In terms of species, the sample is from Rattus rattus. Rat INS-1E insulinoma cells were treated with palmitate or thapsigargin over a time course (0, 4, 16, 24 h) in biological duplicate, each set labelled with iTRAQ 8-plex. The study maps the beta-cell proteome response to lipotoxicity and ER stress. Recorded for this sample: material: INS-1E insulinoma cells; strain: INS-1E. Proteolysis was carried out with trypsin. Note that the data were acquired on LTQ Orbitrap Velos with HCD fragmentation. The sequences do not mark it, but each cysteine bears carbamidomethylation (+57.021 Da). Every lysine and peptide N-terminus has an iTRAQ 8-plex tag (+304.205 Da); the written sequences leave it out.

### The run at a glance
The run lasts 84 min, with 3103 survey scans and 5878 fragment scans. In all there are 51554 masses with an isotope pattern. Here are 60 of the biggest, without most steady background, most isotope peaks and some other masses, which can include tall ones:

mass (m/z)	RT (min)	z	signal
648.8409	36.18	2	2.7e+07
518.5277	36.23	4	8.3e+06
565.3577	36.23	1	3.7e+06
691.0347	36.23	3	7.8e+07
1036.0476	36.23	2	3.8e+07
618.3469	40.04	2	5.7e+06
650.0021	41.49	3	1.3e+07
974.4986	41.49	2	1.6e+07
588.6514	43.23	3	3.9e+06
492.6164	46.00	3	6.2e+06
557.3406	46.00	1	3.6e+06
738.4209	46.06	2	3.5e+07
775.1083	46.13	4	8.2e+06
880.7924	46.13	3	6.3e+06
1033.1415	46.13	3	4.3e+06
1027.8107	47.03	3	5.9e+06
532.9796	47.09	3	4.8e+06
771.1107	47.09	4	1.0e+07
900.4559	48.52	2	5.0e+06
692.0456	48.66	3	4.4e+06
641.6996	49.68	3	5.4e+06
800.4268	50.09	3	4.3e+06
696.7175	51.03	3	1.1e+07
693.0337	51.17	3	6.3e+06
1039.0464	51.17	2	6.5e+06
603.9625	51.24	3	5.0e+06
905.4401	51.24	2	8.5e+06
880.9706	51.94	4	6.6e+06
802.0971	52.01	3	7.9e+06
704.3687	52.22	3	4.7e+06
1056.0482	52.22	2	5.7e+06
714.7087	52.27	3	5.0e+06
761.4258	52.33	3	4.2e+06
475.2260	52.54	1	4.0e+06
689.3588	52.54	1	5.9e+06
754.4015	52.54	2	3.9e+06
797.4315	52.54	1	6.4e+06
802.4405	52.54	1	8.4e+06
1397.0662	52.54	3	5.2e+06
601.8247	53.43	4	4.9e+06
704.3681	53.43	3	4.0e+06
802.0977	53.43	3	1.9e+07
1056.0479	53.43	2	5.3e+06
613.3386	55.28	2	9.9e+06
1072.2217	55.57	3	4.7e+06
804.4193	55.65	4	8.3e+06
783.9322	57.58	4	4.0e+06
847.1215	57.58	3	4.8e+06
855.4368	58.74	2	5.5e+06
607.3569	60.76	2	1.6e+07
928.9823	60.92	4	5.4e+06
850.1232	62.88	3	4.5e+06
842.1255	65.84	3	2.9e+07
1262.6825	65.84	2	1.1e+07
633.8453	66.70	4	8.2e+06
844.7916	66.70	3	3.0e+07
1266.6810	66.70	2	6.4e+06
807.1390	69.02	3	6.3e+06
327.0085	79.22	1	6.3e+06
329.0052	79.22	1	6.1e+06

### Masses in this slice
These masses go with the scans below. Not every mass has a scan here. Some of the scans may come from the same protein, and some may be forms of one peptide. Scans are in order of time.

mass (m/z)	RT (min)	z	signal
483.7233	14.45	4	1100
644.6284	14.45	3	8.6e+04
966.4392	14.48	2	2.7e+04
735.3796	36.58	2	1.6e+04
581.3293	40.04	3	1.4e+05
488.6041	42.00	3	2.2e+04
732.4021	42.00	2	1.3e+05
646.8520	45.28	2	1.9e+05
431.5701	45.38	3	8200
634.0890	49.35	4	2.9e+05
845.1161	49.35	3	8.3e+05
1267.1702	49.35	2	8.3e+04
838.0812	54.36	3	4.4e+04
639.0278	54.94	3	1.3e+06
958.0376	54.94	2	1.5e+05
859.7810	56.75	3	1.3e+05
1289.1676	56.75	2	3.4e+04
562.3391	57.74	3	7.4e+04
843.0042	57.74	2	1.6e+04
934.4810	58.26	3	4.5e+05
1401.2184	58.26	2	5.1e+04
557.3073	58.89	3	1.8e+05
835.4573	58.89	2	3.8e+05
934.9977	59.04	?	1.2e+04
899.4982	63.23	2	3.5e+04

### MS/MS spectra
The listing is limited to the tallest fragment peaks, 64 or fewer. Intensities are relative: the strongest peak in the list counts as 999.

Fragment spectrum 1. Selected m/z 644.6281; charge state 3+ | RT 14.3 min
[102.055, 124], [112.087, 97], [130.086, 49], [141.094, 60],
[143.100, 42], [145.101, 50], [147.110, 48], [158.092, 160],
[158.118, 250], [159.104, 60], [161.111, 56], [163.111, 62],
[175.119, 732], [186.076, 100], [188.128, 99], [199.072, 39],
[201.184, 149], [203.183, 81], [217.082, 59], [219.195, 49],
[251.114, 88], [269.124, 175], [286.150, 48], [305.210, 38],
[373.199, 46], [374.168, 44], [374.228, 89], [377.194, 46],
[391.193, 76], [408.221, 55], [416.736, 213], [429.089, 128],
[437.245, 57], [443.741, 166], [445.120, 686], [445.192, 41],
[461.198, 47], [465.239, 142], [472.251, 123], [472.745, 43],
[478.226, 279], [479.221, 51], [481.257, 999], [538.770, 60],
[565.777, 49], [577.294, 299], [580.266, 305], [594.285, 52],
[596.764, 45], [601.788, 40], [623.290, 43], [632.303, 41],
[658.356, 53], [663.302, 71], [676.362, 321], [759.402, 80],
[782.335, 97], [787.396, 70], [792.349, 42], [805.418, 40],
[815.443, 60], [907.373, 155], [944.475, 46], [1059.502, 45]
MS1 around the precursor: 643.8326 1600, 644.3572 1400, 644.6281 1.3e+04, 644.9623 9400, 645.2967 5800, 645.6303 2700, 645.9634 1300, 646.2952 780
Peaks accounted for:
175.119,y1
391.193,y3
478.226,y4
577.294,y5
676.362,y6
416.736,y7++
481.257,y8++
538.770,y9++
465.239,b1
580.266,b2
158.092,y1-NH3
286.150,y2-H2O
374.168,y3-NH3
461.198,y4-NH3
658.356,y6-H2O
815.443,y7-NH3
408.221,y7-NH3++
944.475,y8-NH3
472.251,y8-H2O++
472.745,y8-NH3++
1059.502,y9-NH3
594.285,y10-H2O++
663.302,b3-CH4SO
792.349,b4-CH4SO
907.373,b5-CH4SO
437.245,a1
623.290,precursor-CH4SO+++
199.072,internal SE-H2O
217.082,internal SE
102.055,immonium E
112.087,immonium R-NH3
305.210,tag ion
479.221,y4 iso1
Top hit: CDM(ox)EDERVVSSER
Assignment confidence: high

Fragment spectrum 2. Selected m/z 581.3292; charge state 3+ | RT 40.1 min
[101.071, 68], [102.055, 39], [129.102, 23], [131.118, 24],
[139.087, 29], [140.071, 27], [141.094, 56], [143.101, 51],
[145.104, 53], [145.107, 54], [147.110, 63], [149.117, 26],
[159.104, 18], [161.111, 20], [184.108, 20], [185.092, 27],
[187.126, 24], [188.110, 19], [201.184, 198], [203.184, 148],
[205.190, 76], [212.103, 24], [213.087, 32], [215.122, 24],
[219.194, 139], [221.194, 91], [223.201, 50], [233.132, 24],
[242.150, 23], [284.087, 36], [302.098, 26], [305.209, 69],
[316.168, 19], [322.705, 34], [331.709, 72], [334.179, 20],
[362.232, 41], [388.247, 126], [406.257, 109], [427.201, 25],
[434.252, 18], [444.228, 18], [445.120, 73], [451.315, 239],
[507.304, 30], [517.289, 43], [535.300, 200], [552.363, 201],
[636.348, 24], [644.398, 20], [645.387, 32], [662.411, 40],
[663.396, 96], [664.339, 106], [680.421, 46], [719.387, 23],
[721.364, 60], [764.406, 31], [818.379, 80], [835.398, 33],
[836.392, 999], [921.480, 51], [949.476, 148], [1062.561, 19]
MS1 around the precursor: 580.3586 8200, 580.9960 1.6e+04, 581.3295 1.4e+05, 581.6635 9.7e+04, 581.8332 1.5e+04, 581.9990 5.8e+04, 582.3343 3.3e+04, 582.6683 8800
Peaks accounted for:
451.315,y1
552.363,y2
680.421,y3
406.257,b1
535.300,b2
664.339,b3
721.364,b4
836.392,b5
949.476,b6
1062.561,b7
662.411,y3-H2O
663.396,y3-NH3
331.709,y3-H2O++
388.247,y4-H2O++
517.289,b2-H2O
818.379,b5-H2O
507.304,a2
636.348,a3
921.480,a6
242.150,internal LQ
284.087,internal EGD-H2O
302.098,internal EGD
101.071,immonium Q
102.055,immonium E
305.209,tag ion
Top hit: TEEGDLLQTK
Assignment confidence: high

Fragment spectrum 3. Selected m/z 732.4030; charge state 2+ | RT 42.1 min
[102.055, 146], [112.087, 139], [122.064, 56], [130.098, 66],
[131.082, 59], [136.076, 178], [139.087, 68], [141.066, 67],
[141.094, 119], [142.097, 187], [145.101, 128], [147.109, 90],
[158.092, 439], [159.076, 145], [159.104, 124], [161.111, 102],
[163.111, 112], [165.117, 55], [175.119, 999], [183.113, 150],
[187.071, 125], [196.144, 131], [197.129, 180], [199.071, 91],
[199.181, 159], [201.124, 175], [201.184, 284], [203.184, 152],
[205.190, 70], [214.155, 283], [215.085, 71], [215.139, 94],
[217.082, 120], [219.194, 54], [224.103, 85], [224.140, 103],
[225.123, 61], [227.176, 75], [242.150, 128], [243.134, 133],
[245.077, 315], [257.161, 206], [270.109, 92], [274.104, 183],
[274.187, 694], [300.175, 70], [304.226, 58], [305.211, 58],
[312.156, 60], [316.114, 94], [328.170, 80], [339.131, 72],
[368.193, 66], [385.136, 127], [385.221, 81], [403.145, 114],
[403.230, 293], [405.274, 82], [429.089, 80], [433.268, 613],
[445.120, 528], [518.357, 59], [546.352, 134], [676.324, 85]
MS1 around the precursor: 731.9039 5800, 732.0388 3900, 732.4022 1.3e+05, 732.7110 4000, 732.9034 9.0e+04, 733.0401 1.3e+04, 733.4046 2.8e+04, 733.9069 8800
Peaks accounted for:
175.119,y1
274.187,y2
403.230,y3
676.324,y6
433.268,b1
546.352,b2
158.092,y1-NH3
257.161,y2-NH3
385.221,y3-H2O
405.274,a1
518.357,a2
274.104,internal SAD
316.114,internal ADE
403.145,internal ESAD
102.055,immonium E
112.087,immonium R-NH3
305.211,tag ion
Top hit: QLIESADEVR
Assignment confidence: high

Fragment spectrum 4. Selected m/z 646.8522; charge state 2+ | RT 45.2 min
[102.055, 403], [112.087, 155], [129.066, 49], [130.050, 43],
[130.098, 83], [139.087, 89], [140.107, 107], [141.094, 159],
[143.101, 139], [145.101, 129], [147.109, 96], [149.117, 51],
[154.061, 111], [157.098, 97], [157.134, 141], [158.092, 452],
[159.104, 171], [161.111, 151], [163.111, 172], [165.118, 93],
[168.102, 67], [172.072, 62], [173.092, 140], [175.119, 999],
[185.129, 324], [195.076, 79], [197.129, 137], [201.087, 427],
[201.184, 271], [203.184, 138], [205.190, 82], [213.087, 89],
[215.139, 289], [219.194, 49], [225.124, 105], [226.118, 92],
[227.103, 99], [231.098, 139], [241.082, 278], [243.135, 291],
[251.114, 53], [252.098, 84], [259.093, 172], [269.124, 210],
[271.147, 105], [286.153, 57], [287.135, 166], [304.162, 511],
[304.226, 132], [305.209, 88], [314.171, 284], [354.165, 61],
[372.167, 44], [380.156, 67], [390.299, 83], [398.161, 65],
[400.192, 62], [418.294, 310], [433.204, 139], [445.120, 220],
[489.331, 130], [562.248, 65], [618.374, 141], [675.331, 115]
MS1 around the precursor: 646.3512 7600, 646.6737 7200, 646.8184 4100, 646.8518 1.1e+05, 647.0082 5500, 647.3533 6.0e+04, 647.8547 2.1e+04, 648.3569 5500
Peaks accounted for:
175.119,y1
304.162,y2
433.204,y3
562.248,y4
675.331,y5
418.294,b1
489.331,b2
618.374,b3
158.092,y1-NH3
286.153,y2-H2O
287.135,y2-NH3
390.299,a1
314.171,internal AEL
102.055,immonium E
112.087,immonium R-NH3
305.209,tag ion
Top hit: IAELEEER
Assignment confidence: high

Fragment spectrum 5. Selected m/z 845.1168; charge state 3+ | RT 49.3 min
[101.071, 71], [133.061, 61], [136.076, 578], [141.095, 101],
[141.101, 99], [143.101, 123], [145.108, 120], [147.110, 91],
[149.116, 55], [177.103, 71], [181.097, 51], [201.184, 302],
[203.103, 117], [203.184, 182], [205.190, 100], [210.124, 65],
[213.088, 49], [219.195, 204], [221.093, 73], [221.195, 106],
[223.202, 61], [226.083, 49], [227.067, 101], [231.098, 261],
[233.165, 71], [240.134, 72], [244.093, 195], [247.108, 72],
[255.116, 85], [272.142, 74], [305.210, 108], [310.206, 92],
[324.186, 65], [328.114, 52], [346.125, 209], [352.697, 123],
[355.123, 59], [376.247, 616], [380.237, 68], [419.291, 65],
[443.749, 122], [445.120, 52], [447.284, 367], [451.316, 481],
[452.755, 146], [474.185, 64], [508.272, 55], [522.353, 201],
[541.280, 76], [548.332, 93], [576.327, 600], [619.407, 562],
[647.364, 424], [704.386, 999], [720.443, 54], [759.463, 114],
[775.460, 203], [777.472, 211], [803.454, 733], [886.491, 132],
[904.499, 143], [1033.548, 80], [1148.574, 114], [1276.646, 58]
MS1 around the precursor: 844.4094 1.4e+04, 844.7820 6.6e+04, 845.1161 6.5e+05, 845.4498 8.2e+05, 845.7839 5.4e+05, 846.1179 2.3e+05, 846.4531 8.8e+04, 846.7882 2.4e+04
Peaks accounted for:
451.316,y1
522.353,y2
619.407,y3
310.206,y3++
777.472,y5
376.247,b1
447.284,b2
576.327,b3
647.364,b4
704.386,b5
803.454,b6
904.499,b7
1033.548,b8
1148.574,b9
759.463,y5-H2O
380.237,y5-H2O++
886.491,b7-H2O
419.291,a2
548.332,a3
775.460,a6
203.103,internal TE-CO
213.088,internal TE-H2O
221.093,internal YG
231.098,internal TE
244.093,internal DQ
328.114,internal TED-H2O
346.125,internal TED
474.185,internal TEDQ
101.071,immonium Q
136.076,immonium Y
305.210,tag ion
Top hit: AAEAGVTEDQYGFLGTPAK
Assignment confidence: high

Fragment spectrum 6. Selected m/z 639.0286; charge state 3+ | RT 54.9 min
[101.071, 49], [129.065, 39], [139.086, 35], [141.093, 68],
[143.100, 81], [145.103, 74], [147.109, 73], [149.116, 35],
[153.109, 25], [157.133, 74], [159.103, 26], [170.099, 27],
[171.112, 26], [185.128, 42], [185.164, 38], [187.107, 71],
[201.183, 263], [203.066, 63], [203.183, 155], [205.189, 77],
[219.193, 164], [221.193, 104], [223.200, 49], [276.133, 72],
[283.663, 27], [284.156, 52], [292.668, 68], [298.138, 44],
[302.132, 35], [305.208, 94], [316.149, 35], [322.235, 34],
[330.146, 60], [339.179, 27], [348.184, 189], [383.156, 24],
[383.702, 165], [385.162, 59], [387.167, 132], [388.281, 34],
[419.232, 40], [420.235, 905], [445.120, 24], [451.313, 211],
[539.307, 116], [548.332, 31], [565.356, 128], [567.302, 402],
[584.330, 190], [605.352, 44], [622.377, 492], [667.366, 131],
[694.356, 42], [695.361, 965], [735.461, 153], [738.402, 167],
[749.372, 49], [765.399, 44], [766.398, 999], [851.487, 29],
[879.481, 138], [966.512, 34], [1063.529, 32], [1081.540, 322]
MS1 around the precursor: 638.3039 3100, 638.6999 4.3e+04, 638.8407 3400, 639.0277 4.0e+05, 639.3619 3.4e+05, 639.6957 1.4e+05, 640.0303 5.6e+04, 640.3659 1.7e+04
Peaks accounted for:
451.313,y1
565.356,y2
622.377,y3
735.461,y4
420.235,b1
567.302,b2
695.361,b3
766.398,b4
879.481,b5
966.512,b6
1081.540,b7
548.332,y2-NH3
605.352,y3-NH3
749.372,b4-NH3
1063.529,b7-H2O
539.307,a2
667.366,a3
738.402,a4
851.487,a5
157.133,internal AI-CO
171.112,internal IG
185.128,internal AI
203.066,internal SD
276.133,internal FQ
298.138,internal ISD-H2O
302.132,internal SDV
316.149,internal ISD
101.071,immonium Q
305.208,tag ion
Top hit: DFQAISDVIGNK
Assignment confidence: high

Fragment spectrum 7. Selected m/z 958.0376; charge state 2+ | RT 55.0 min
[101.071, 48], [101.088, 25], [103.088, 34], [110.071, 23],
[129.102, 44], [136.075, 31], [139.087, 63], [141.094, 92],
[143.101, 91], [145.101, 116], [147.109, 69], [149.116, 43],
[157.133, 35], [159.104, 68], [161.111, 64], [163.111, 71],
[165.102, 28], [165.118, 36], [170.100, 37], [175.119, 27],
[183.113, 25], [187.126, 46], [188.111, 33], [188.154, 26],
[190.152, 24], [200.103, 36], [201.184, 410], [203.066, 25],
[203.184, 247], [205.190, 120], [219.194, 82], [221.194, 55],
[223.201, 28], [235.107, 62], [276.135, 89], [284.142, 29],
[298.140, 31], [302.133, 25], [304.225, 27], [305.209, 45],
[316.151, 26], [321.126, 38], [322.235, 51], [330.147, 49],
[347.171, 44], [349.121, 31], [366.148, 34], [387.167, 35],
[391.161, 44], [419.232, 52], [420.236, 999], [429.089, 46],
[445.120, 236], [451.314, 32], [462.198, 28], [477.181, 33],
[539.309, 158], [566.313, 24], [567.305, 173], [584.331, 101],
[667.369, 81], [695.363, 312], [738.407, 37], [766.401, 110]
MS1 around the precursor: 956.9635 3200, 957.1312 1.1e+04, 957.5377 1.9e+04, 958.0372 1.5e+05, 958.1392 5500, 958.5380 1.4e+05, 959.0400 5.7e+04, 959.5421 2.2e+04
The same neutral mass as scan 6, at another charge and at about the same time. Shared peaks include that scan's b1, b2, b3, b4 and y1.
Peaks accounted for:
451.314,y1
420.236,b1
567.305,b2
695.363,b3
766.401,b4
539.309,a2
667.369,a3
738.407,a4
298.140,internal ISD-H2O
302.133,internal SDV
316.151,internal ISD
347.171,internal FQA
101.071,immonium Q
305.209,tag ion
Top hit: DFQAISDVIGNK
Assignment confidence: fairly high

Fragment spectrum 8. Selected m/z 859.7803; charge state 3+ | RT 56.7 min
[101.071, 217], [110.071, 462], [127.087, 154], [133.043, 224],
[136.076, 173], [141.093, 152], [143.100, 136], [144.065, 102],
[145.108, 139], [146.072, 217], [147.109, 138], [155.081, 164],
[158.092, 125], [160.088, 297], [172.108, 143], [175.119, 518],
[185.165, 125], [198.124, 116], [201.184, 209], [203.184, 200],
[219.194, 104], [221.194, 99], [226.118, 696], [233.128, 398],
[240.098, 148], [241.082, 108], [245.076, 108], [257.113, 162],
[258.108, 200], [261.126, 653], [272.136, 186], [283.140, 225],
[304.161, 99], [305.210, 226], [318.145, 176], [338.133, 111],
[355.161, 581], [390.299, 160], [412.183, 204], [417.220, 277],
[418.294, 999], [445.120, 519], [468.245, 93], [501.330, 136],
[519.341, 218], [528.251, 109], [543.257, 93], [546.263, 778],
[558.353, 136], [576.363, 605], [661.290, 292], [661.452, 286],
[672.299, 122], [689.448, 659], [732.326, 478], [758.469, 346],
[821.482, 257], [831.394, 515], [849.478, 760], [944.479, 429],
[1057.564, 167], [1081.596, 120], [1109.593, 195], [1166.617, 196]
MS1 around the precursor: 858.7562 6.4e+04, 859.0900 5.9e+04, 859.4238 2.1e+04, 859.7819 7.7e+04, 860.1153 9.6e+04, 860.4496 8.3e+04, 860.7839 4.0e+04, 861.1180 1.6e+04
Peaks accounted for:
175.119,y1
417.220,y3
546.263,y4
661.290,y5
732.326,y6
831.394,y7
944.479,y8
1057.564,y9
418.294,b1
519.341,b2
576.363,b3
689.448,b4
849.478,b5
1109.593,b7
1166.617,b8
158.092,y1-NH3
272.136,y2-NH3
528.251,y4-H2O
501.330,b2-H2O
558.353,b3-H2O
390.299,a1
661.452,a4
821.482,a5
1081.596,a7
127.087,internal GP-CO
155.081,internal GP
198.124,internal PQ-CO
226.118,internal PQ
233.128,internal PY-CO
240.098,internal QE-H2O
245.076,internal DE
258.108,internal QE
261.126,internal PY
283.140,internal GPQ
318.145,internal PYG
355.161,internal PQE
412.183,internal GPQE
468.245,internal PQEI
543.257,internal PYGPQ
672.299,internal PYGPQE
101.071,immonium Q
133.043,immonium C(cam)
136.076,immonium Y
305.210,tag ion
Top hit: ITGLCPYGPQEILVADEQNR
Assignment confidence: high

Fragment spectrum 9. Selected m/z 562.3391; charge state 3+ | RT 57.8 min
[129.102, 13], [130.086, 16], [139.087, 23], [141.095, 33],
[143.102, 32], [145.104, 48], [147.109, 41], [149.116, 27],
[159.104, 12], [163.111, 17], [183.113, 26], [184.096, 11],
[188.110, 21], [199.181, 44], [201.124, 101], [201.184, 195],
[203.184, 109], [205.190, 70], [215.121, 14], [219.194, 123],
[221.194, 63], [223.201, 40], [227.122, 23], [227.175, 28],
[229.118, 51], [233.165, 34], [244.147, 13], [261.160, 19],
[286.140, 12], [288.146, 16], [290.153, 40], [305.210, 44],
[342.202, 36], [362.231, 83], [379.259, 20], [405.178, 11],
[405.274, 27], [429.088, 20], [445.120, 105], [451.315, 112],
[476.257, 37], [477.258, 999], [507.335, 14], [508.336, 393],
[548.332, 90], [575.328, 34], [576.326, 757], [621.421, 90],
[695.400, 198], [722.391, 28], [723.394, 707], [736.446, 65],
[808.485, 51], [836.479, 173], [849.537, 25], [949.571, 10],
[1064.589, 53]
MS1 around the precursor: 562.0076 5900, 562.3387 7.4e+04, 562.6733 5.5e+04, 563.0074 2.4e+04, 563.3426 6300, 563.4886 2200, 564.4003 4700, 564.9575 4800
Peaks accounted for:
451.315,y1
508.336,y2
621.421,y3
736.446,y4
849.537,y5
362.231,b1
477.258,b2
576.326,b3
723.394,b4
836.479,b5
1064.589,b7
548.332,a3
695.400,a4
808.485,a5
199.181,internal LL-CO
201.124,internal LD-CO
227.175,internal LL
229.118,internal LD
233.165,internal FL-CO
261.160,internal FL
286.140,internal DLG
342.202,internal LLD
305.210,tag ion
Top hit: GDVFLLDLGK
Assignment confidence: high

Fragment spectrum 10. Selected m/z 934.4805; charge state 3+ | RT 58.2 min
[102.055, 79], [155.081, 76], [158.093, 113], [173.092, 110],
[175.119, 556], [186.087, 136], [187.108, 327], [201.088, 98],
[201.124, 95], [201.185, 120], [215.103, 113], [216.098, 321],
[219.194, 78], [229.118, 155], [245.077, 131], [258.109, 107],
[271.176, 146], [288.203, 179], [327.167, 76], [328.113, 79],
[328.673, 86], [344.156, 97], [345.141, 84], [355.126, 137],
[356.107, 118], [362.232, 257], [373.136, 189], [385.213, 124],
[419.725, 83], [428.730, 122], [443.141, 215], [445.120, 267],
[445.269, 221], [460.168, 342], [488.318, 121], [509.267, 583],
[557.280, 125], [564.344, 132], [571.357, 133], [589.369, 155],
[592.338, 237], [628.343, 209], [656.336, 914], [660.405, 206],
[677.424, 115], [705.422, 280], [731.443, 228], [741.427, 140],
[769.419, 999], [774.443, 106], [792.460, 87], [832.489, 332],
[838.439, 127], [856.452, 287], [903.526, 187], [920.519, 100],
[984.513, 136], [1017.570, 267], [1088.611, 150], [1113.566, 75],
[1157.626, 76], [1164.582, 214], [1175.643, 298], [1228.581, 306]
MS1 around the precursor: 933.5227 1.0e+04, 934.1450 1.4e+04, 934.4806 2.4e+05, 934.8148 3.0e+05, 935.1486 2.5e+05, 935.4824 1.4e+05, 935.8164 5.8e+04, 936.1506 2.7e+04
Peaks accounted for:
175.119,y1
288.203,y2
488.318,y4
589.369,y5
660.405,y6
731.443,y7
832.489,y8
903.526,y9
1017.570,y10
1088.611,y11
1175.643,y12
362.232,b1
509.267,b2
656.336,b3
769.419,b4
856.452,b5
984.513,b6
1113.566,b7
1228.581,b8
158.093,y1-NH3
271.176,y2-NH3
571.357,y5-H2O
1157.626,y12-H2O
445.269,b2-CH4SO
592.338,b3-CH4SO
705.422,b4-CH4SO
792.460,b5-CH4SO
838.439,b5-H2O
920.519,b6-CH4SO
1164.582,b8-CH4SO
628.343,a3
741.427,a4
155.081,internal AT-H2O
173.092,internal AT
186.087,internal AN
187.108,internal VS
201.088,internal EA
201.124,internal LS
215.103,internal DV
216.098,internal SQ
229.118,internal VE
245.077,internal ED
258.109,internal QE
344.156,internal SANA
345.141,internal SQE
355.126,internal QED-H2O
373.136,internal QED
460.168,internal SQED
102.055,immonium E
Top hit: GM(ox)FLSQEDVEAVSANATAATTVLR
Assignment confidence: high

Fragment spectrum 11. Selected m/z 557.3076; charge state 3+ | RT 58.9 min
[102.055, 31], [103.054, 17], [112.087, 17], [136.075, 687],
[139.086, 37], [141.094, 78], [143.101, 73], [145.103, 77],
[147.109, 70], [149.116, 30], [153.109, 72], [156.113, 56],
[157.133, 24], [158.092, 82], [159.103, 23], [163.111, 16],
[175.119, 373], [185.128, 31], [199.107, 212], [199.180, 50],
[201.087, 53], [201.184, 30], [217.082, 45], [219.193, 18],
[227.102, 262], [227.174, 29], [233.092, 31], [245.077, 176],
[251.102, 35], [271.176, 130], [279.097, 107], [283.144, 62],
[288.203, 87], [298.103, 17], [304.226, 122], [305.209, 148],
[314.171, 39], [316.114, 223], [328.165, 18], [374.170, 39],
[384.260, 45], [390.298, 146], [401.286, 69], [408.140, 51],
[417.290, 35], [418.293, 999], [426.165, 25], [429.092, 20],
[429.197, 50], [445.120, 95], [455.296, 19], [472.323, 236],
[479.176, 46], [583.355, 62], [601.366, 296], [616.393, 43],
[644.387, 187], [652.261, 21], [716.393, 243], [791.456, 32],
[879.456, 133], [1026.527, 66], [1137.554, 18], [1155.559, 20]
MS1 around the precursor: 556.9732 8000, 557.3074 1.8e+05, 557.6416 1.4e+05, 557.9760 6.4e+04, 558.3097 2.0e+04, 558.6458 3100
Peaks accounted for:
175.119,y1
288.203,y2
401.286,y3
472.323,y4
601.366,y5
716.393,y6
879.456,y7
1026.527,y8
1155.559,y9
418.293,b1
644.387,b3
791.456,b4
158.092,y1-NH3
271.176,y2-NH3
384.260,y3-NH3
455.296,y4-NH3
583.355,y5-H2O
1137.554,y9-H2O
390.298,a1
616.393,a3
157.133,internal AL-CO
185.128,internal AL
199.107,internal PE-CO
199.180,internal LL-CO
201.087,internal EA
217.082,internal DE-CO
227.102,internal PE
227.174,internal LL
245.077,internal DE
251.102,internal YD-CO
279.097,internal YD
298.103,internal DEA-H2O
314.171,internal EAL
316.114,internal DEA
374.170,internal PEF
408.140,internal YDE
426.165,internal FYD
429.197,internal DEAL
479.176,internal YDEA
652.261,internal PEFYD
102.055,immonium E
112.087,immonium R-NH3
136.075,immonium Y
305.209,tag ion
Top hit: LPEFYDEALLR
Assignment confidence: high

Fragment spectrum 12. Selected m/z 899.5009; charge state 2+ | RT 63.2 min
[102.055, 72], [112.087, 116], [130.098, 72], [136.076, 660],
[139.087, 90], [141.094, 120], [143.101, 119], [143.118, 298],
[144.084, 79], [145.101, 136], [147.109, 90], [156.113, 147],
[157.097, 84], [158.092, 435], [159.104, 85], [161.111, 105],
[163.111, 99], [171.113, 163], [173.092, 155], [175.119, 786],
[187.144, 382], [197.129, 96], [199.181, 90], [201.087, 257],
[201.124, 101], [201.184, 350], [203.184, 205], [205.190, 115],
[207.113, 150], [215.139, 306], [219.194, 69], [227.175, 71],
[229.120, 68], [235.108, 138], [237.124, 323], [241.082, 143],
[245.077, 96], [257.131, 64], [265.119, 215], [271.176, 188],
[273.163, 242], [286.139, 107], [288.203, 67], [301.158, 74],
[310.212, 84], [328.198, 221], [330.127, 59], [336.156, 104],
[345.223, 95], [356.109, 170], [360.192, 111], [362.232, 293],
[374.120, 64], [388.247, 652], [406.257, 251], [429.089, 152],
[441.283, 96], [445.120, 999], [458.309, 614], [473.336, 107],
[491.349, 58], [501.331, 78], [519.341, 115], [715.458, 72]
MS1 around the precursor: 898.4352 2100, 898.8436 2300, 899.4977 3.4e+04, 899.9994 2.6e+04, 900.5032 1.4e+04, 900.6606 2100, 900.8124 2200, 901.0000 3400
Peaks accounted for:
175.119,y1
288.203,y2
345.223,y3
458.309,y4
406.257,b1
519.341,b2
158.092,y1-NH3
271.176,y2-NH3
328.198,y3-NH3
441.283,y4-NH3
501.331,b2-H2O
715.458,b4-H2O
491.349,a2
286.139,internal DLG
330.127,internal AEE
336.156,internal TYA
356.109,internal EED-H2O
374.120,internal EED
102.055,immonium E
112.087,immonium R-NH3
136.076,immonium Y
Top hit: TILTYAEEDLGLR
Assignment confidence: high

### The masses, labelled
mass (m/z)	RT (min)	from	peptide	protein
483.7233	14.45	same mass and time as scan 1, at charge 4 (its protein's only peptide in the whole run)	CDM(ox)EDERVVSSER	Rab3a (rests on one peptide)
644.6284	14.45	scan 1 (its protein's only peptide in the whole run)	CDM(ox)EDERVVSSER	Rab3a (rests on one peptide)
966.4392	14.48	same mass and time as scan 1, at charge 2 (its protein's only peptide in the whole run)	CDM(ox)EDERVVSSER	Rab3a (rests on one peptide)
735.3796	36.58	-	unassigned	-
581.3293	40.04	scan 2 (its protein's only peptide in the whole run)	TEEGDLLQTK	Smc2 (rests on one peptide)
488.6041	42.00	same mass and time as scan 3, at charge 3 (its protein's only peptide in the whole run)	QLIESADEVR	Taf1 (rests on one peptide)
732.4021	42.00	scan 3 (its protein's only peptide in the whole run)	QLIESADEVR	Taf1 (rests on one peptide)
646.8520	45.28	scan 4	IAELEEER	Map1b
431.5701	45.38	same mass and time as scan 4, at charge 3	IAELEEER	Map1b
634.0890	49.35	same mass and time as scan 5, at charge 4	AAEAGVTEDQYGFLGTPAK	Map1b
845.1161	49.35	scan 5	AAEAGVTEDQYGFLGTPAK	Map1b
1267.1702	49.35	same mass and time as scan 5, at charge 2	AAEAGVTEDQYGFLGTPAK	Map1b
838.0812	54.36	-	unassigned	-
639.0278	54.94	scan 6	DFQAISDVIGNK	REST corepressor 1 (Predicted), isoform CRA_b (A6KBP7)
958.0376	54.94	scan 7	DFQAISDVIGNK	REST corepressor 1 (Predicted), isoform CRA_b (A6KBP7)
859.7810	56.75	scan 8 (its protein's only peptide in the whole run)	ITGLCPYGPQEILVADEQNR	Trim56 (rests on one peptide)
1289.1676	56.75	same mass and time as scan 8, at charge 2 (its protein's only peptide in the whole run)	ITGLCPYGPQEILVADEQNR	Trim56 (rests on one peptide)
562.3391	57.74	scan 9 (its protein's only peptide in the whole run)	GDVFLLDLGK	Vil1 (rests on one peptide)
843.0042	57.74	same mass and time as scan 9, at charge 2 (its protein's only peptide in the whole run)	GDVFLLDLGK	Vil1 (rests on one peptide)
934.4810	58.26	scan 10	GM(ox)FLSQEDVEAVSANATAATTVLR	REST corepressor 1 (Predicted), isoform CRA_b (A6KBP7)
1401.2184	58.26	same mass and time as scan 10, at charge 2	GM(ox)FLSQEDVEAVSANATAATTVLR	REST corepressor 1 (Predicted), isoform CRA_b (A6KBP7)
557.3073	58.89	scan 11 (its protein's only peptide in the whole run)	LPEFYDEALLR	Ube3c (rests on one peptide)
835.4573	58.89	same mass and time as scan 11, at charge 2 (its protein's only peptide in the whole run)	LPEFYDEALLR	Ube3c (rests on one peptide)
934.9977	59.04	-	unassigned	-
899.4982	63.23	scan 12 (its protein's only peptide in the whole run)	TILTYAEEDLGLR	Dock6 (rests on one peptide)

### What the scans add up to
- Scans 4 and 5: 2 peptides of Microtubule-associated protein 1B (Map1b, P15205, Rattus norvegicus). These scans cover residues 328-335 and 1046-1064 of its 2461 residues.
- Scans 6, 7 and 10: 2 peptides of REST corepressor 1 (Predicted), isoform CRA_b (Rcor1_predicted, A6KBP7, Rattus norvegicus). These scans cover residues 212-235 and 300-311 of its 501 residues.